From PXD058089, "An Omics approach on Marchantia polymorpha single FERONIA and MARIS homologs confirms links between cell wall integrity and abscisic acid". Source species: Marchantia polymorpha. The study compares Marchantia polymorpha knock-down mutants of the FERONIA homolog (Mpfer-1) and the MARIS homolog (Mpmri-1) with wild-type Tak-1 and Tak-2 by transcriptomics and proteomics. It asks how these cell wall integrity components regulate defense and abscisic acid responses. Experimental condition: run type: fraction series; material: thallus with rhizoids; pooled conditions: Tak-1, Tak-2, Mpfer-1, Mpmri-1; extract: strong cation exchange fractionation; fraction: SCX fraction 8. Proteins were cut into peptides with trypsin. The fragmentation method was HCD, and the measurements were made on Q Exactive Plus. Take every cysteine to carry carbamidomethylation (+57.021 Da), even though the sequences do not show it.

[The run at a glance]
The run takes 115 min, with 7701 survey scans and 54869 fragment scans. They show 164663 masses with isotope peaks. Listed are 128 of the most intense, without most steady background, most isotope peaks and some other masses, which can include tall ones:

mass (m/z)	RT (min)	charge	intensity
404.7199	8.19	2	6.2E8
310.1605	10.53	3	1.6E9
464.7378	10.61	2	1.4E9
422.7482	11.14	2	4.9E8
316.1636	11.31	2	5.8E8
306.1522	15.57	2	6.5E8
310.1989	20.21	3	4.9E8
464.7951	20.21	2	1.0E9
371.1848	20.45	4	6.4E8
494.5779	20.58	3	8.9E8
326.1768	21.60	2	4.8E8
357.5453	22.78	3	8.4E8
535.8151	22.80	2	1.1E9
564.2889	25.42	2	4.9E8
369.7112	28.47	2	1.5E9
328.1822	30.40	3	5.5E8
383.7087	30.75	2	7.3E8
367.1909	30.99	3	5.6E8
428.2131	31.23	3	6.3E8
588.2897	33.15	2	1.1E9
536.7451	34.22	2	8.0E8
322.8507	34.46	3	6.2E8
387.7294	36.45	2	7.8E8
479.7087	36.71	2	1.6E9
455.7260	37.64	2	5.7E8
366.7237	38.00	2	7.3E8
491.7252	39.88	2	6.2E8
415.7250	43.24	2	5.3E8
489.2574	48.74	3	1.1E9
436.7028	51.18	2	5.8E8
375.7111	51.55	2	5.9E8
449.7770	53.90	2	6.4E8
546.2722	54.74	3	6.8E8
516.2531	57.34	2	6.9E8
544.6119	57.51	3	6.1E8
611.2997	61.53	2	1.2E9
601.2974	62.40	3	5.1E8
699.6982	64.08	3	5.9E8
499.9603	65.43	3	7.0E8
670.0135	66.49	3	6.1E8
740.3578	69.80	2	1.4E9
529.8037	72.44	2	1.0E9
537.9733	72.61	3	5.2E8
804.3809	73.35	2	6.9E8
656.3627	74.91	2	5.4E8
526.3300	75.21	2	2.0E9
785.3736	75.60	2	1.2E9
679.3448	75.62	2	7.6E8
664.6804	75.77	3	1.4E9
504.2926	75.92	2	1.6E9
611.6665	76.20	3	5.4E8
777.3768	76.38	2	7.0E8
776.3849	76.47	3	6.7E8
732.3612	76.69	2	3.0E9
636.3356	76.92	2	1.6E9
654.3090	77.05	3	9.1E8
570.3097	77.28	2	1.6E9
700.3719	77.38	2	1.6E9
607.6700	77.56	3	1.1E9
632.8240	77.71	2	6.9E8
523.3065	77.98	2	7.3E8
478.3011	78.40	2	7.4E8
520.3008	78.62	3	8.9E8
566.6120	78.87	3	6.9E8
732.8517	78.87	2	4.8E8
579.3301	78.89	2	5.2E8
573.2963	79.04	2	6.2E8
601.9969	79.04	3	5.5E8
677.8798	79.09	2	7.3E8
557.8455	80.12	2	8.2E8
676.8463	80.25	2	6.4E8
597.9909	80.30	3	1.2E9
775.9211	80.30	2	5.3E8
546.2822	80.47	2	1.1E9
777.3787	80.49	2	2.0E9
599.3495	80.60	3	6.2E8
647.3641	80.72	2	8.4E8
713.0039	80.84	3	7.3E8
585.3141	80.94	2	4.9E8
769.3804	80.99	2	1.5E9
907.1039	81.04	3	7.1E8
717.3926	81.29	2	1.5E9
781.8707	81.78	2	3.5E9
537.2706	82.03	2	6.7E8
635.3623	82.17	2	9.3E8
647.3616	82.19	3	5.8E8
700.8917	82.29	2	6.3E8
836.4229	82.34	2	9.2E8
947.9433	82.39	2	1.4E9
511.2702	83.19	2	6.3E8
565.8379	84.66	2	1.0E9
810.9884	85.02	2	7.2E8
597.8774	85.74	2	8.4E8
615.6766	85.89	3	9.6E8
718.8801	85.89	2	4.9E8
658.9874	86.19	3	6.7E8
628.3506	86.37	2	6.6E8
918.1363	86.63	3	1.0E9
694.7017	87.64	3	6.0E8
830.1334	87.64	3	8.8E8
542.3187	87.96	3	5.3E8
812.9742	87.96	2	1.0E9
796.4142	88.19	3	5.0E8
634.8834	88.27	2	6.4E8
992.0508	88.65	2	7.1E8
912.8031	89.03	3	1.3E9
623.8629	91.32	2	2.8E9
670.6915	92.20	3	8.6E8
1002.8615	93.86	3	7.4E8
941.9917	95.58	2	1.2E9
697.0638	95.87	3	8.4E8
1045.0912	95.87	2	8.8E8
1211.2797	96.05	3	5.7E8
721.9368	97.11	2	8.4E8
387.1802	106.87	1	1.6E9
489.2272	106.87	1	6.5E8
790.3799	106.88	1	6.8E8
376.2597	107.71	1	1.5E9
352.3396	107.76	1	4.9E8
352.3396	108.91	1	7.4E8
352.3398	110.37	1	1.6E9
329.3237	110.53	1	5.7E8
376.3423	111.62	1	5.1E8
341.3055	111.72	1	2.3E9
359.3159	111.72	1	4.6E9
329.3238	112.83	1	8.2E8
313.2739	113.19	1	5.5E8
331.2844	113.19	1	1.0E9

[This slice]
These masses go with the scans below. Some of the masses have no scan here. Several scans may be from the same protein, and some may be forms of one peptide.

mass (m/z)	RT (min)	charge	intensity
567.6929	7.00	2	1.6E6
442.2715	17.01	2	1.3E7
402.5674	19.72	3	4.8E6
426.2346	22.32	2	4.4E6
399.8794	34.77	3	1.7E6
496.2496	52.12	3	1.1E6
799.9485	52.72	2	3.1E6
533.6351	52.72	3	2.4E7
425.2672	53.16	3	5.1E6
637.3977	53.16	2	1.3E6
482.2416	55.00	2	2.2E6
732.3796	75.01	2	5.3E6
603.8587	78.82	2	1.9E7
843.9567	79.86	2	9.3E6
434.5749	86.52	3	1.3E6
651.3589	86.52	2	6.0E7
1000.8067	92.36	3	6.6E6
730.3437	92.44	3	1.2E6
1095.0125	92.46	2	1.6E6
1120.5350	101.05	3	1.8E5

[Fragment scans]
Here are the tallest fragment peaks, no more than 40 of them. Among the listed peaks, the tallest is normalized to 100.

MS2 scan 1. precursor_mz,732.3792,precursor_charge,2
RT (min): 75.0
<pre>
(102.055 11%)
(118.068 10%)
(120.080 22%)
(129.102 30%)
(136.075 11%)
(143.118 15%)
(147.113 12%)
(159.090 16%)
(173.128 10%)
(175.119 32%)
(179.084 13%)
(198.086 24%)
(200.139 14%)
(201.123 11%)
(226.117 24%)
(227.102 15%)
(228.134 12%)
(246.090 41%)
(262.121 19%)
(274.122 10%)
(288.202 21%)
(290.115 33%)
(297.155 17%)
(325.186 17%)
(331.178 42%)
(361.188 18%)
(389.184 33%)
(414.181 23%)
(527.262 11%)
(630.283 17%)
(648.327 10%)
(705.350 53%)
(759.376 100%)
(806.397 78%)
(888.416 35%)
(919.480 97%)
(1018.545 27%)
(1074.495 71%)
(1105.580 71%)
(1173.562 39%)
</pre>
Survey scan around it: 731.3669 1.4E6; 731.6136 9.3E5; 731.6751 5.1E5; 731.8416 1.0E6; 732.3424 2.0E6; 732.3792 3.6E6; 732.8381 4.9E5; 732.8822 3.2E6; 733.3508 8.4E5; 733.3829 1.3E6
Leading candidate: MGGISVLTGSSGEIR (0.99)
Protein: Peroxidase (AXG93_1420s1100, A0A176VWW2)
Peak identities:
919.48,y9
806.40,y8
1105.58,y11
705.35,y7
246.09,b3
175.12,y1
1018.55,y10
288.20,y2
228.13,internal GGI
527.26,b6-H2O
102.06,imm. E
648.33,y6

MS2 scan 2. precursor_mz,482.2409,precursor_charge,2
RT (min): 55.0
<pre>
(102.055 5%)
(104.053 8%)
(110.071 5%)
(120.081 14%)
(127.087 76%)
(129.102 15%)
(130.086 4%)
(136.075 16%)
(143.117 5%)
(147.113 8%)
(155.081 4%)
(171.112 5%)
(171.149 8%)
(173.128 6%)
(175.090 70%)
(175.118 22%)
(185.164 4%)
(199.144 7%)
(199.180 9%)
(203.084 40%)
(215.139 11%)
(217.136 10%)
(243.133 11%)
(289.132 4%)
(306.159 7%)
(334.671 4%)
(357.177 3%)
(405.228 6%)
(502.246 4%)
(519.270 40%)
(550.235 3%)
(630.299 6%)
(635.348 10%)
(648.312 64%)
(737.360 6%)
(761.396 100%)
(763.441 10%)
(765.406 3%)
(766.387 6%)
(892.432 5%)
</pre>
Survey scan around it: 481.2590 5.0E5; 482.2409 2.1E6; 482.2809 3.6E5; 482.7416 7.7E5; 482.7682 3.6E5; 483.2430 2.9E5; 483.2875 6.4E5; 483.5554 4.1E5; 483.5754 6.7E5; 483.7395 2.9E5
Leading candidate: AMLENVMR (0.99)
Protein: inositol-3-phosphate synthase (Mp_4g22450, A0AAF6BCM7)
Peak identities:
761.40,y6
175.09,a2
648.31,y5
203.08,b2
519.27,y4
175.12,y1
215.14,internal LE-CO
243.13,internal LE
104.05,imm. M
306.16,y2
630.30,y5-H2O
405.23,y3
892.43,y7
102.06,imm. E
502.25,y4-NH3
289.13,y2-NH3
357.18,internal LEN

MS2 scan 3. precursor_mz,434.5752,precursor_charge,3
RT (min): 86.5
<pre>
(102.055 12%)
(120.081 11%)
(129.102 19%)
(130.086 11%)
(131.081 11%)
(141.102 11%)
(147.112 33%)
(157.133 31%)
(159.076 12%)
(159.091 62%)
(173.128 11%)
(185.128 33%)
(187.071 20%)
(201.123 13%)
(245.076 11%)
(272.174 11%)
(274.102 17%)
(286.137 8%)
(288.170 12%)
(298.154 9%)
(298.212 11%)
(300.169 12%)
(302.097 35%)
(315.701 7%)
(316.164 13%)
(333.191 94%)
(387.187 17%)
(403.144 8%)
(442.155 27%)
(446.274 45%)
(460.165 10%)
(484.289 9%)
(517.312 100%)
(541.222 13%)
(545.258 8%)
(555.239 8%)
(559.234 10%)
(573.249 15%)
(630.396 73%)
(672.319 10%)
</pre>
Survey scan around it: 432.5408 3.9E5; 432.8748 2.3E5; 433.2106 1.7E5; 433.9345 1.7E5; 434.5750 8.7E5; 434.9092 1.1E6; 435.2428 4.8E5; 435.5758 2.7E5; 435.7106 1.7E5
Leading candidate: ISADEGVLALWK (0.99)
Protein: Uncharacterized protein (AXG93_1615s1000, A0A176VUL2)
Peak identities:
517.31,y4
333.19,y2
630.40,y5
159.09,imm. W
446.27,y3
302.10,internal DEG
147.11,y1
185.13,internal LA
157.13,internal LA-CO
187.07,internal AD
129.10,y1-H2O
387.19,b4
274.10,internal SAD
573.25,b6
201.12,b2
316.16,y2-NH3
102.06,imm. E
300.17,internal LW
159.08,internal SA
272.17,internal LW-CO
245.08,internal DE
298.21,internal LAL
130.09,y1-NH3
131.08,internal SA-CO
173.13,a2
672.32,b7
484.29,internal LALW
555.24,b6-H2O
545.26,a6
286.14,internal EGV
403.14,internal SADE
315.70,y5^2

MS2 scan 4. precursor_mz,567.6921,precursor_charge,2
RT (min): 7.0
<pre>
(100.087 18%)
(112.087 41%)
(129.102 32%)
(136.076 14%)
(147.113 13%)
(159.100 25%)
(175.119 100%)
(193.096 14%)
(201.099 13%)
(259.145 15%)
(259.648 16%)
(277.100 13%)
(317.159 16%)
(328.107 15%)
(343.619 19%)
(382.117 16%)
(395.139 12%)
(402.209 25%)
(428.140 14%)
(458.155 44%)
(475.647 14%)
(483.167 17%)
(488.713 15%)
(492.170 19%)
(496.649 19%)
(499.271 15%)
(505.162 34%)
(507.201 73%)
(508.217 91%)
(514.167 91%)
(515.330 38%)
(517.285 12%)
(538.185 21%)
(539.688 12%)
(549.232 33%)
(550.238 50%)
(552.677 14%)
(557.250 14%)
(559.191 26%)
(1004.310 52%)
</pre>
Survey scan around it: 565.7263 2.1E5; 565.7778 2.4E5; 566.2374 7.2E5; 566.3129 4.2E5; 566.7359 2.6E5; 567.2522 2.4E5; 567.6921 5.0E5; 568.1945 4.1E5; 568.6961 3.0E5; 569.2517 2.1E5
Leading candidate: no reliable match

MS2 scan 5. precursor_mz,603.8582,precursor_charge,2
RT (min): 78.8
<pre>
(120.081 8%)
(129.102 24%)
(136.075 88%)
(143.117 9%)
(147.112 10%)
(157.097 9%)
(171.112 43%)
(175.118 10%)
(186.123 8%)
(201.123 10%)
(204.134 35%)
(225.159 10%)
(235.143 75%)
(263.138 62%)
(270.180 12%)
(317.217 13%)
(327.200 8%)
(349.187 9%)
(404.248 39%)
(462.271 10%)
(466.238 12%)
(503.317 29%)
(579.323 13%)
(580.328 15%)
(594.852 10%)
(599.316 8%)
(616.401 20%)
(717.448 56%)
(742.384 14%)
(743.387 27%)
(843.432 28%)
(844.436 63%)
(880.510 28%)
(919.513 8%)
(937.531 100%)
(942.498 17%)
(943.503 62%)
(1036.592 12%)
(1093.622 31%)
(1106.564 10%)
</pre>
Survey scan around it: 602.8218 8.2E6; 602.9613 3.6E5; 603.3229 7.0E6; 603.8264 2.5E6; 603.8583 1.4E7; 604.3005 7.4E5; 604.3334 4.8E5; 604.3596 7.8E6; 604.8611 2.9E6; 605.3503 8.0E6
Leading candidate: IGVFSTVDIKK (0.90)
Protein: Histone-lysine N-methyltransferase (Mp_1g06040, A0AAF6AM11)
Peak identities:
937.53,y8
171.11,b2
1093.62,y10
503.32,y4
129.10,y1-H2O
1036.59,y9
270.18,b3
594.85,prec-H2O^2
147.11,y1
143.12,a2
120.08,imm. F
919.51,y8-H2O
Probable second peptide in the scan: VYVTYLSGFR/2 at m/z 602.82, with y1 175.12, b2 263.14, y4 466.24, y5 579.32, y6 742.38, y7 843.43, y8 942.50

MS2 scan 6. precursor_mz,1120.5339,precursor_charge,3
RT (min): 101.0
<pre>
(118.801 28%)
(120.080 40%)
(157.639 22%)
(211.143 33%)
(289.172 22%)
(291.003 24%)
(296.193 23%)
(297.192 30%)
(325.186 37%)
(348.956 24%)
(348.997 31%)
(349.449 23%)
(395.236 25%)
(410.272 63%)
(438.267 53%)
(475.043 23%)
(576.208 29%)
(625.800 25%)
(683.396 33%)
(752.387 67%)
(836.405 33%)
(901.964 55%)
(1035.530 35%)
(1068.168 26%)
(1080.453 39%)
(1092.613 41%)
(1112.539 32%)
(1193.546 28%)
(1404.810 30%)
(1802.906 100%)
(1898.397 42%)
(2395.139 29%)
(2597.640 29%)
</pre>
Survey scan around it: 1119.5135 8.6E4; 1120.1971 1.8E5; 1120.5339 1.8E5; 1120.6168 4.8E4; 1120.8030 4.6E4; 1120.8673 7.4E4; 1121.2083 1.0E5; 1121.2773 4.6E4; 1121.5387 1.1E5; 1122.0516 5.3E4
Leading candidate: EM[Oxidation]GFGDIQSVLGASAVSGFFASACSLPFDFVK via the M+2 peak (0.50)
Protein: Uncharacterized protein (AXG93_1615s1000, A0A176VUL2), if the peptide is right
Peak identities:
752.39,y6
120.08,imm. F
1080.45,b10
1112.54,y9
1193.55,b11

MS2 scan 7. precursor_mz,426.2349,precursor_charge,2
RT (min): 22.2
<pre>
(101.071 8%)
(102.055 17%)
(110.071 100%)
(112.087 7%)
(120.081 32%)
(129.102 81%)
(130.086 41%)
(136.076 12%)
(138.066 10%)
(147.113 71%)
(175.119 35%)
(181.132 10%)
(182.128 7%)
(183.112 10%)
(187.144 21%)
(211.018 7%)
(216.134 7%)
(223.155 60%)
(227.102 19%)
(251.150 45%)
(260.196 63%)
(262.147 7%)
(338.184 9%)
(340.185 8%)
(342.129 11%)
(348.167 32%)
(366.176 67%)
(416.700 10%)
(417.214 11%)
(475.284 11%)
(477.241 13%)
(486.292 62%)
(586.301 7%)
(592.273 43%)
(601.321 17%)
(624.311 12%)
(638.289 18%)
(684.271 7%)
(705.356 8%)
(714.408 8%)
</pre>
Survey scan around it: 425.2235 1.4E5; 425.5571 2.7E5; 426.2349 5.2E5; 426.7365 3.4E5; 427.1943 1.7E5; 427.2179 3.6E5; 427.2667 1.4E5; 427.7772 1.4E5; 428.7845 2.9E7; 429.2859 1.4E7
Leading candidate: HIDPELK (0.99)
Protein: Uncharacterized protein (AXG93_3017s1110, A0A176WIC9)
Peak identities:
110.07,imm. H
129.10,y1-H2O
147.11,y1
366.18,b3
260.20,y2
486.29,y4
223.16,a2
251.15,b2
592.27,b5
130.09,y1-NH3
348.17,b3-H2O
227.10,internal PE
601.32,y5
102.06,imm. E
342.13,internal DPE
338.18,a3
714.41,y6
340.19,internal PEL
705.36,b6

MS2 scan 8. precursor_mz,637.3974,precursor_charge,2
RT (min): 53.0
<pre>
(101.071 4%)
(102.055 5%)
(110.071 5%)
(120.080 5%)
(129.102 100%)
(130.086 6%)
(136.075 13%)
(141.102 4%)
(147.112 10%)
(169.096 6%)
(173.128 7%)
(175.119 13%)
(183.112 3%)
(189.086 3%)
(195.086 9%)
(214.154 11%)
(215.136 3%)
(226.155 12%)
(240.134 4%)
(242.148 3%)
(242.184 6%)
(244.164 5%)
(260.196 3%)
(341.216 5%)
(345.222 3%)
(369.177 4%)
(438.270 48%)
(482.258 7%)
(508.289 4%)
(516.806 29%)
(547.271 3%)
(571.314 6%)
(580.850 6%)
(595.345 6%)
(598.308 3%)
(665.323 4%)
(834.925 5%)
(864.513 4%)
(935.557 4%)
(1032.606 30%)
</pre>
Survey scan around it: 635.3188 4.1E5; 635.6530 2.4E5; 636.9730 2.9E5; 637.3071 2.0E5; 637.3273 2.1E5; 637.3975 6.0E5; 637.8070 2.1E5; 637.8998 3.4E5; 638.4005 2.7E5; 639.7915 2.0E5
Leading candidate: IKPAAELIPPPK (0.99)
Protein: HMA domain-containing protein (MARPO_0025s0037, A0A2R6XB97)
Peak identities:
129.10,y1-H2O
438.27,y4
1032.61,y10
516.81,y10^2
226.16,y2-H2O
147.11,y1
482.26,internal PAAEL
580.85,y11^2
595.35,internal PAAELI
130.09,y1-NH3
242.18,b2
102.06,imm. E
244.16,y2
341.22,y3
508.29,y10-NH3^2
864.51,y8
935.56,y9
369.18,internal PAAE
240.13,internal PAA

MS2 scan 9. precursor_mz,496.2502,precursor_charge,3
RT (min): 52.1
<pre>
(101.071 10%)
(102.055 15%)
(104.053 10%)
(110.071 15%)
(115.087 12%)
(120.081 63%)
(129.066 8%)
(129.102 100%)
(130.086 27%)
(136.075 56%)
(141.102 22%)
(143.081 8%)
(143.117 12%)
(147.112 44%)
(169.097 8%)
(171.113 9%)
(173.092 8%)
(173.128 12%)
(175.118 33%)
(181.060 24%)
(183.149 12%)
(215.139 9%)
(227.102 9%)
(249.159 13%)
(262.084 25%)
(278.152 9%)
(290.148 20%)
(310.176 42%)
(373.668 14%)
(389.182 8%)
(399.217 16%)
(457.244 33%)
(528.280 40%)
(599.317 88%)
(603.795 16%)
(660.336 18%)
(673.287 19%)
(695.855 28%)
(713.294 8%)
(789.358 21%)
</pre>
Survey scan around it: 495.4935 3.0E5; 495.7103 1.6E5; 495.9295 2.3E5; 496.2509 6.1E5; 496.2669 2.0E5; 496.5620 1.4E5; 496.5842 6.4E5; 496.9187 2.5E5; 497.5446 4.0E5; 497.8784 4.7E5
Leading candidate: NM[Oxidation]LKNDGVAAFYK (0.99)
Protein: Uncharacterized protein (AXG93_1615s1000, A0A176VUL2)
Peak identities:
129.10,y1-H2O
599.32,y5
120.08,imm. F
136.08,imm. Y
147.11,y1
310.18,y2
528.28,y4
457.24,y3
130.09,y1-NH3
262.08,b2
789.36,b7
290.15,internal AAF
143.12,internal VA-CO
115.09,internal AA-CO
104.05,imm. M
171.11,internal VA
143.08,internal AA

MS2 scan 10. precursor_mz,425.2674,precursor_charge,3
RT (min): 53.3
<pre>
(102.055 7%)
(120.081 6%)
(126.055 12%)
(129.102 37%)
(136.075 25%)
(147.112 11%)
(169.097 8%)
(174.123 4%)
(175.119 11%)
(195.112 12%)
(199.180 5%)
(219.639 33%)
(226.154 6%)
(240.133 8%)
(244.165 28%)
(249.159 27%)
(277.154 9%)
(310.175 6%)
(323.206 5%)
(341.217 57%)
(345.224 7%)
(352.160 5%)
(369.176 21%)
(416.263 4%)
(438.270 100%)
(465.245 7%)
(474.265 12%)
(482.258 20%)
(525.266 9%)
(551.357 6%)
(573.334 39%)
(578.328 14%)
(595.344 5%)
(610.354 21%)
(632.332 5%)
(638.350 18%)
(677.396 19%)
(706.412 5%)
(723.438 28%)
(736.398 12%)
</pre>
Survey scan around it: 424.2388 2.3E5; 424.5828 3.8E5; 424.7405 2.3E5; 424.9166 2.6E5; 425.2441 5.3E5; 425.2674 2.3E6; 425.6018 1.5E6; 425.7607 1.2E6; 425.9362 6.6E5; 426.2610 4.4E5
The same neutral mass as scan 8, in a different charge state and at about the same time. Shared peaks include that scan's y1, y2, y3 and y4.
Leading candidate: IKPAAELIPPPK (0.99)
Protein: HMA domain-containing protein (MARPO_0025s0037, A0A2R6XB97)
Peak identities:
438.27,y4
341.22,y3
129.10,y1-H2O
219.64,y4^2
723.44,b7
244.17,y2
369.18,internal PAAE
610.35,b6
482.26,internal PAAEL
195.11,internal PP
147.11,y1
240.13,internal PAA
169.10,internal PA
102.06,imm. E
551.36,y5
226.15,y2-H2O
595.34,internal PAAELI
706.41,b7-NH3
323.21,y3-H2O

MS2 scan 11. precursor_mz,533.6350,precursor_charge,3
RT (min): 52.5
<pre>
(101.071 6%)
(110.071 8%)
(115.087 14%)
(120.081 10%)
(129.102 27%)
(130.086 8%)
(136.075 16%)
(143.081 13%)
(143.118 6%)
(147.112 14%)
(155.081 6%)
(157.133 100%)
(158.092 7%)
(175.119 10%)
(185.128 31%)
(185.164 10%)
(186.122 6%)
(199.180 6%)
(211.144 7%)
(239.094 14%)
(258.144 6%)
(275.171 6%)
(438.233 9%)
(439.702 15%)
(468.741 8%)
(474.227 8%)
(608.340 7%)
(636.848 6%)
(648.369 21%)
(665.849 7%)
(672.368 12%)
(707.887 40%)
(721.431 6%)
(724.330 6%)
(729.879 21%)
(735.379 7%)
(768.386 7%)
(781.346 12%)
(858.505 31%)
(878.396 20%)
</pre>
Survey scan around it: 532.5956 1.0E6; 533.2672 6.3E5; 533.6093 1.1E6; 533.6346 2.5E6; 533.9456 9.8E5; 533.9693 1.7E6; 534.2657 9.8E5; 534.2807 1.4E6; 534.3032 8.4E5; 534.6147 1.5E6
Leading candidate: AIAANDGKPLPLYQK (0.99)
Protein: Uncharacterized protein (AXG93_1615s1000, A0A176VUL2)
Peak identities:
157.13,a2
707.89,y13^2
858.51,y7
185.13,b2
129.10,y1-H2O
648.37,y5
136.08,imm. Y
115.09,internal AA-CO
147.11,y1
143.08,internal AA
672.37,y12^2
438.23,y3
130.09,y1-NH3
211.14,internal PL
101.07,imm. Q
186.12,internal GK
275.17,y2
258.14,y2-NH3
636.85,y11^2
Probable second peptide in the scan: LGKPDPLPGYSPSDR/3 at m/z 533.61, with y1 175.12, y4 474.23, b6 608.34, y7 781.35, y8 878.40

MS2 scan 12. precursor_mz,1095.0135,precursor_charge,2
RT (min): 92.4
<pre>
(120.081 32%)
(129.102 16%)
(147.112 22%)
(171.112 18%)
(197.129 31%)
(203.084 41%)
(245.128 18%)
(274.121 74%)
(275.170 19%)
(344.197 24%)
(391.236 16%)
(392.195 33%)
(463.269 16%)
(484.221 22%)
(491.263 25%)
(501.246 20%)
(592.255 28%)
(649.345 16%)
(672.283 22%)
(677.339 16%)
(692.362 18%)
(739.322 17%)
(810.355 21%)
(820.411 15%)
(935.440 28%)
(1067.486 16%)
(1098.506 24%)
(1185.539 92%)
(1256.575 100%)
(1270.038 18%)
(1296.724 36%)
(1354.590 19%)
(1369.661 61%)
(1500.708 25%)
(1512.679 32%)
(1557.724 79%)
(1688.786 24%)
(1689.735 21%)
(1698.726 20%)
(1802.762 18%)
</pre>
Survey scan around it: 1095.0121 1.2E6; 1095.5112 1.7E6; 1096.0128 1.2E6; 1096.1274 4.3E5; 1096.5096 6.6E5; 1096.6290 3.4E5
Leading candidate: AMALNMGMLASYDQTAEMLK (0.99)
Protein: Uncharacterized protein (AXG93_1615s1000, A0A176VUL2)
Peak identities:
1256.58,y11
1185.54,y10
1557.72,y14
274.12,b3
1369.66,y12
203.08,b2
935.44,y8
1500.71,y13
1098.51,y9
672.28,b7-NH3
147.11,y1
484.22,b5-NH3
501.25,b5
692.36,y6
129.10,y1-H2O
391.24,y3
820.41,y7
Probable second peptide in the scan: VPFFWGTTADGSLAFSDDQK/2 at m/z 1095.01, with b2 197.13, y2 275.17, b3 344.20, b4 491.26, y5 592.26, b5 677.34, y6 739.32, y7 810.36, y15 1512.68

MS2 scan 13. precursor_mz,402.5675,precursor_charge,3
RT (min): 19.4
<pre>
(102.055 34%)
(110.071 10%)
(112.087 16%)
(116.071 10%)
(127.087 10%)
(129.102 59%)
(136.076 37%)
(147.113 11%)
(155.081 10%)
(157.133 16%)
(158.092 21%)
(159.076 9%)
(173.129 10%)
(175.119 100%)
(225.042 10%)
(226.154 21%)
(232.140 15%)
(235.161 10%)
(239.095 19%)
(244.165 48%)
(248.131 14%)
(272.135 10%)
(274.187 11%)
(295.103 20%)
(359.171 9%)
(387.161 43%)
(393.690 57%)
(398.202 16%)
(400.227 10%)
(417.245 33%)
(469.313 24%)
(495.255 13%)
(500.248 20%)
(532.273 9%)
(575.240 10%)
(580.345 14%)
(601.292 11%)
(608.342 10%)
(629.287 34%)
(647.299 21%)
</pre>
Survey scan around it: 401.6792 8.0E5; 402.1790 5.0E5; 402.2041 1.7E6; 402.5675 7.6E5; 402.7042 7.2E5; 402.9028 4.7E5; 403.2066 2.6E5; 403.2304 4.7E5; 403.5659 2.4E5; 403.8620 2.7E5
Leading candidate: DKGPPIEPKPK (0.99)
Protein: HMA domain-containing protein (MARPO_0025s0037, A0A2R6XB97)
Peak identities:
129.10,y1-H2O
244.17,y2
102.06,imm. E
469.31,y4
226.15,y2-H2O
398.20,b4
580.35,y5-H2O
248.13,b5^2
495.26,b5
147.11,y1
608.34,b6
235.16,y4^2

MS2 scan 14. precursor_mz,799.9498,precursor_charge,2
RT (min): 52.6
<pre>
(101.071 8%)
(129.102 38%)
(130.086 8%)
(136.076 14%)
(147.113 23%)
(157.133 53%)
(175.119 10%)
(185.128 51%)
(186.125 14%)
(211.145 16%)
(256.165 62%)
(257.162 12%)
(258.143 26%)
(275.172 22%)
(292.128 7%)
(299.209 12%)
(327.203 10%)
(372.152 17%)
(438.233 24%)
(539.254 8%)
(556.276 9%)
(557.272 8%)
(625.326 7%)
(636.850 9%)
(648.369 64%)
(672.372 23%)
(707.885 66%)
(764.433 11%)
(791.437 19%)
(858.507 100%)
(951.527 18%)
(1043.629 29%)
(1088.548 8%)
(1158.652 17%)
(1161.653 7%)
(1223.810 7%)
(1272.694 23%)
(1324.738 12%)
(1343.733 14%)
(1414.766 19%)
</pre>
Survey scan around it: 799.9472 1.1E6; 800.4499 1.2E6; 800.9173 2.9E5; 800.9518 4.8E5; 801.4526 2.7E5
Same neutral mass as scan 11, in a different charge state and at about the same time. Shared peaks include scan 11's y1, y2, y3, y5, y7, y11^2, y12^2 and y13^2.
Leading candidate: AIAANDGKPLPLYQK (0.99)
Protein: Uncharacterized protein (AXG93_1615s1000, A0A176VUL2)
Peak identities:
858.51,y7
707.89,y13^2
648.37,y5
256.17,b3
157.13,a2
185.13,b2
129.10,y1-H2O
1043.63,y9
258.14,y2-NH3
438.23,y3
672.37,y12^2
147.11,y1
1272.69,y11
275.17,y2
791.44,prec-NH3^2
1414.77,y13
951.53,b10
372.15,internal AAND
1158.65,y10
211.15,internal PL
136.08,imm. Y
1343.73,y12
186.13,internal GK
299.21,a4
257.16,y2-H2O
1324.74,b13
764.43,y14^2
327.20,b4
636.85,y11^2
556.28,b6
101.07,imm. Q
130.09,y1-NH3
539.25,b6-NH3
292.13,internal YQ
1161.65,b12

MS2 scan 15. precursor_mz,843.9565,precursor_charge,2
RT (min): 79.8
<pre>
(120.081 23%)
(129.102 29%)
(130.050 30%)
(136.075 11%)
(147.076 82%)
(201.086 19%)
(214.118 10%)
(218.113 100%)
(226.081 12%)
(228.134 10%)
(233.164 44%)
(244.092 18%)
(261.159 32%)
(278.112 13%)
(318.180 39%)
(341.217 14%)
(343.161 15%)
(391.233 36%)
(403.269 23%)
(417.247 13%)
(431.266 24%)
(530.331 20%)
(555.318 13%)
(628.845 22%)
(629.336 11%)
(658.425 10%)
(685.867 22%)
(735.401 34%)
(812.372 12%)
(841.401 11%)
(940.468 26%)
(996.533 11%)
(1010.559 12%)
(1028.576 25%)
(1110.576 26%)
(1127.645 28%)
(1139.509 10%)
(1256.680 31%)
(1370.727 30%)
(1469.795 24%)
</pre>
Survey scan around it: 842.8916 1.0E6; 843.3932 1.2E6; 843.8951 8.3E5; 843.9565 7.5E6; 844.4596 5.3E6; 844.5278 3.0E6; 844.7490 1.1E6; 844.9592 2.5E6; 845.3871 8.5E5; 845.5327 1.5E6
Leading candidate: LFGIVKPDASVENVAQ (0.99)
Protein: Uncharacterized protein (AXG93_4295s1950, A0A176WAZ1)
Peak identities:
218.11,y2
147.08,y1
233.16,a2
318.18,b3
735.40,b14^2
261.16,b2
1256.68,b12
130.05,y1-NH3
1370.73,b13
1127.65,b11
1028.58,b10
431.27,b4
1469.80,b14
403.27,a4
120.08,imm. F
628.85,b12^2
685.87,b13^2
530.33,b5
201.09,y2-NH3
244.09,internal EN
343.16,internal VEN
417.25,internal FGIV
555.32,b11-H2O^2
1010.56,b10-H2O
226.08,internal EN-H2O
214.12,internal NV
658.43,b6

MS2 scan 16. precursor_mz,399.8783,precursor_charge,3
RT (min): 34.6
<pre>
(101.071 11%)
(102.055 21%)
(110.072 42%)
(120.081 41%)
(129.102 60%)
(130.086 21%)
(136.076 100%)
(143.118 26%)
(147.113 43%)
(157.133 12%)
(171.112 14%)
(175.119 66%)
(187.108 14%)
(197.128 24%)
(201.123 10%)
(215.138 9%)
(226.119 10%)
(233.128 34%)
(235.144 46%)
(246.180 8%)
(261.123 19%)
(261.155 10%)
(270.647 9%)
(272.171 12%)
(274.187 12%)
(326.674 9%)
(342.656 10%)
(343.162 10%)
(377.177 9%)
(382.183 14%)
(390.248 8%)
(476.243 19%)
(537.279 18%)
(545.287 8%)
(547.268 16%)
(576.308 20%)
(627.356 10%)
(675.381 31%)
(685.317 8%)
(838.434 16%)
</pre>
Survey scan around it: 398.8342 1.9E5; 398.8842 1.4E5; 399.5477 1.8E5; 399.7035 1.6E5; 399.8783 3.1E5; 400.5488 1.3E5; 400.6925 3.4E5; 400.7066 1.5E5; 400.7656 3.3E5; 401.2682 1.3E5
Leading candidate: YVPYVADSKR (0.60)
Protein: inositol-3-phosphate synthase (Mp_4g22450, A0AAF6BCM7), if the peptide is right
Peak identities:
136.08,imm. Y
175.12,y1
235.14,a2
675.38,y6
576.31,y5
838.43,y7
390.25,y3

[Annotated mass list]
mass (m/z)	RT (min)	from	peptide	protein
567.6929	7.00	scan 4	unknown	-
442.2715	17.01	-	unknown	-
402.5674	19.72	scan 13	DKGPPIEPKPK	HMA domain-containing protein (A0A2R6XB97)
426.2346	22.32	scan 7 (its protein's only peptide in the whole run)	HIDPELK	Uncharacterized protein (A0A176WIC9) (rests on one peptide)
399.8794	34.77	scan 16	YVPYVADSKR (uncertain)	inositol-3-phosphate synthase (A0AAF6BCM7), if the peptide is right
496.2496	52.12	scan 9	NM[Oxidation]LKNDGVAAFYK	Uncharacterized protein (A0A176VUL2)
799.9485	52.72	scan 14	AIAANDGKPLPLYQK	Uncharacterized protein (A0A176VUL2)
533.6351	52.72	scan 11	AIAANDGKPLPLYQK	Uncharacterized protein (A0A176VUL2)
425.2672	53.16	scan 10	IKPAAELIPPPK	HMA domain-containing protein (A0A2R6XB97)
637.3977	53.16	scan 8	IKPAAELIPPPK	HMA domain-containing protein (A0A2R6XB97)
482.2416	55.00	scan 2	AMLENVMR	inositol-3-phosphate synthase (A0AAF6BCM7)
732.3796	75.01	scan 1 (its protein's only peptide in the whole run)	MGGISVLTGSSGEIR	Peroxidase (A0A176VWW2) (rests on one peptide)
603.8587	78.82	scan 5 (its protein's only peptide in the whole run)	IGVFSTVDIKK	Histone-lysine N-methyltransferase (A0AAF6AM11) (rests on one peptide)
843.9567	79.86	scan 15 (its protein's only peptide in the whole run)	LFGIVKPDASVENVAQ	Uncharacterized protein (A0A176WAZ1) (rests on one peptide)
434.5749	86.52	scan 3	ISADEGVLALWK	Uncharacterized protein (A0A176VUL2)
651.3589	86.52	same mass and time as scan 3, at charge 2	ISADEGVLALWK	Uncharacterized protein (A0A176VUL2)
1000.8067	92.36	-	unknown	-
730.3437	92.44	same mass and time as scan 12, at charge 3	AMALNMGMLASYDQTAEMLK	Uncharacterized protein (A0A176VUL2)
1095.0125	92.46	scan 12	AMALNMGMLASYDQTAEMLK	Uncharacterized protein (A0A176VUL2)
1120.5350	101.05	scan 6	EM[Oxidation]GFGDIQSVLGASAVSGFFASACSLPFDFVK via the M+2 peak (uncertain)	Uncharacterized protein (A0A176VUL2), if the peptide is right

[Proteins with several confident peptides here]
- Scans 3, 9, 11, 12 and 14: 4 peptides of Uncharacterized protein (AXG93_1615s1000, A0A176VUL2). These scans cover residues 60-72, 99-113, 162-173 and 182-201 of its 302 residues. Scan 6 may belong here too.
- Scans 8, 10 and 13: 2 peptides of HMA domain-containing protein (MARPO_0025s0037, A0A2R6XB97). These scans cover residues 20-30 and 309-320 of its 322 residues.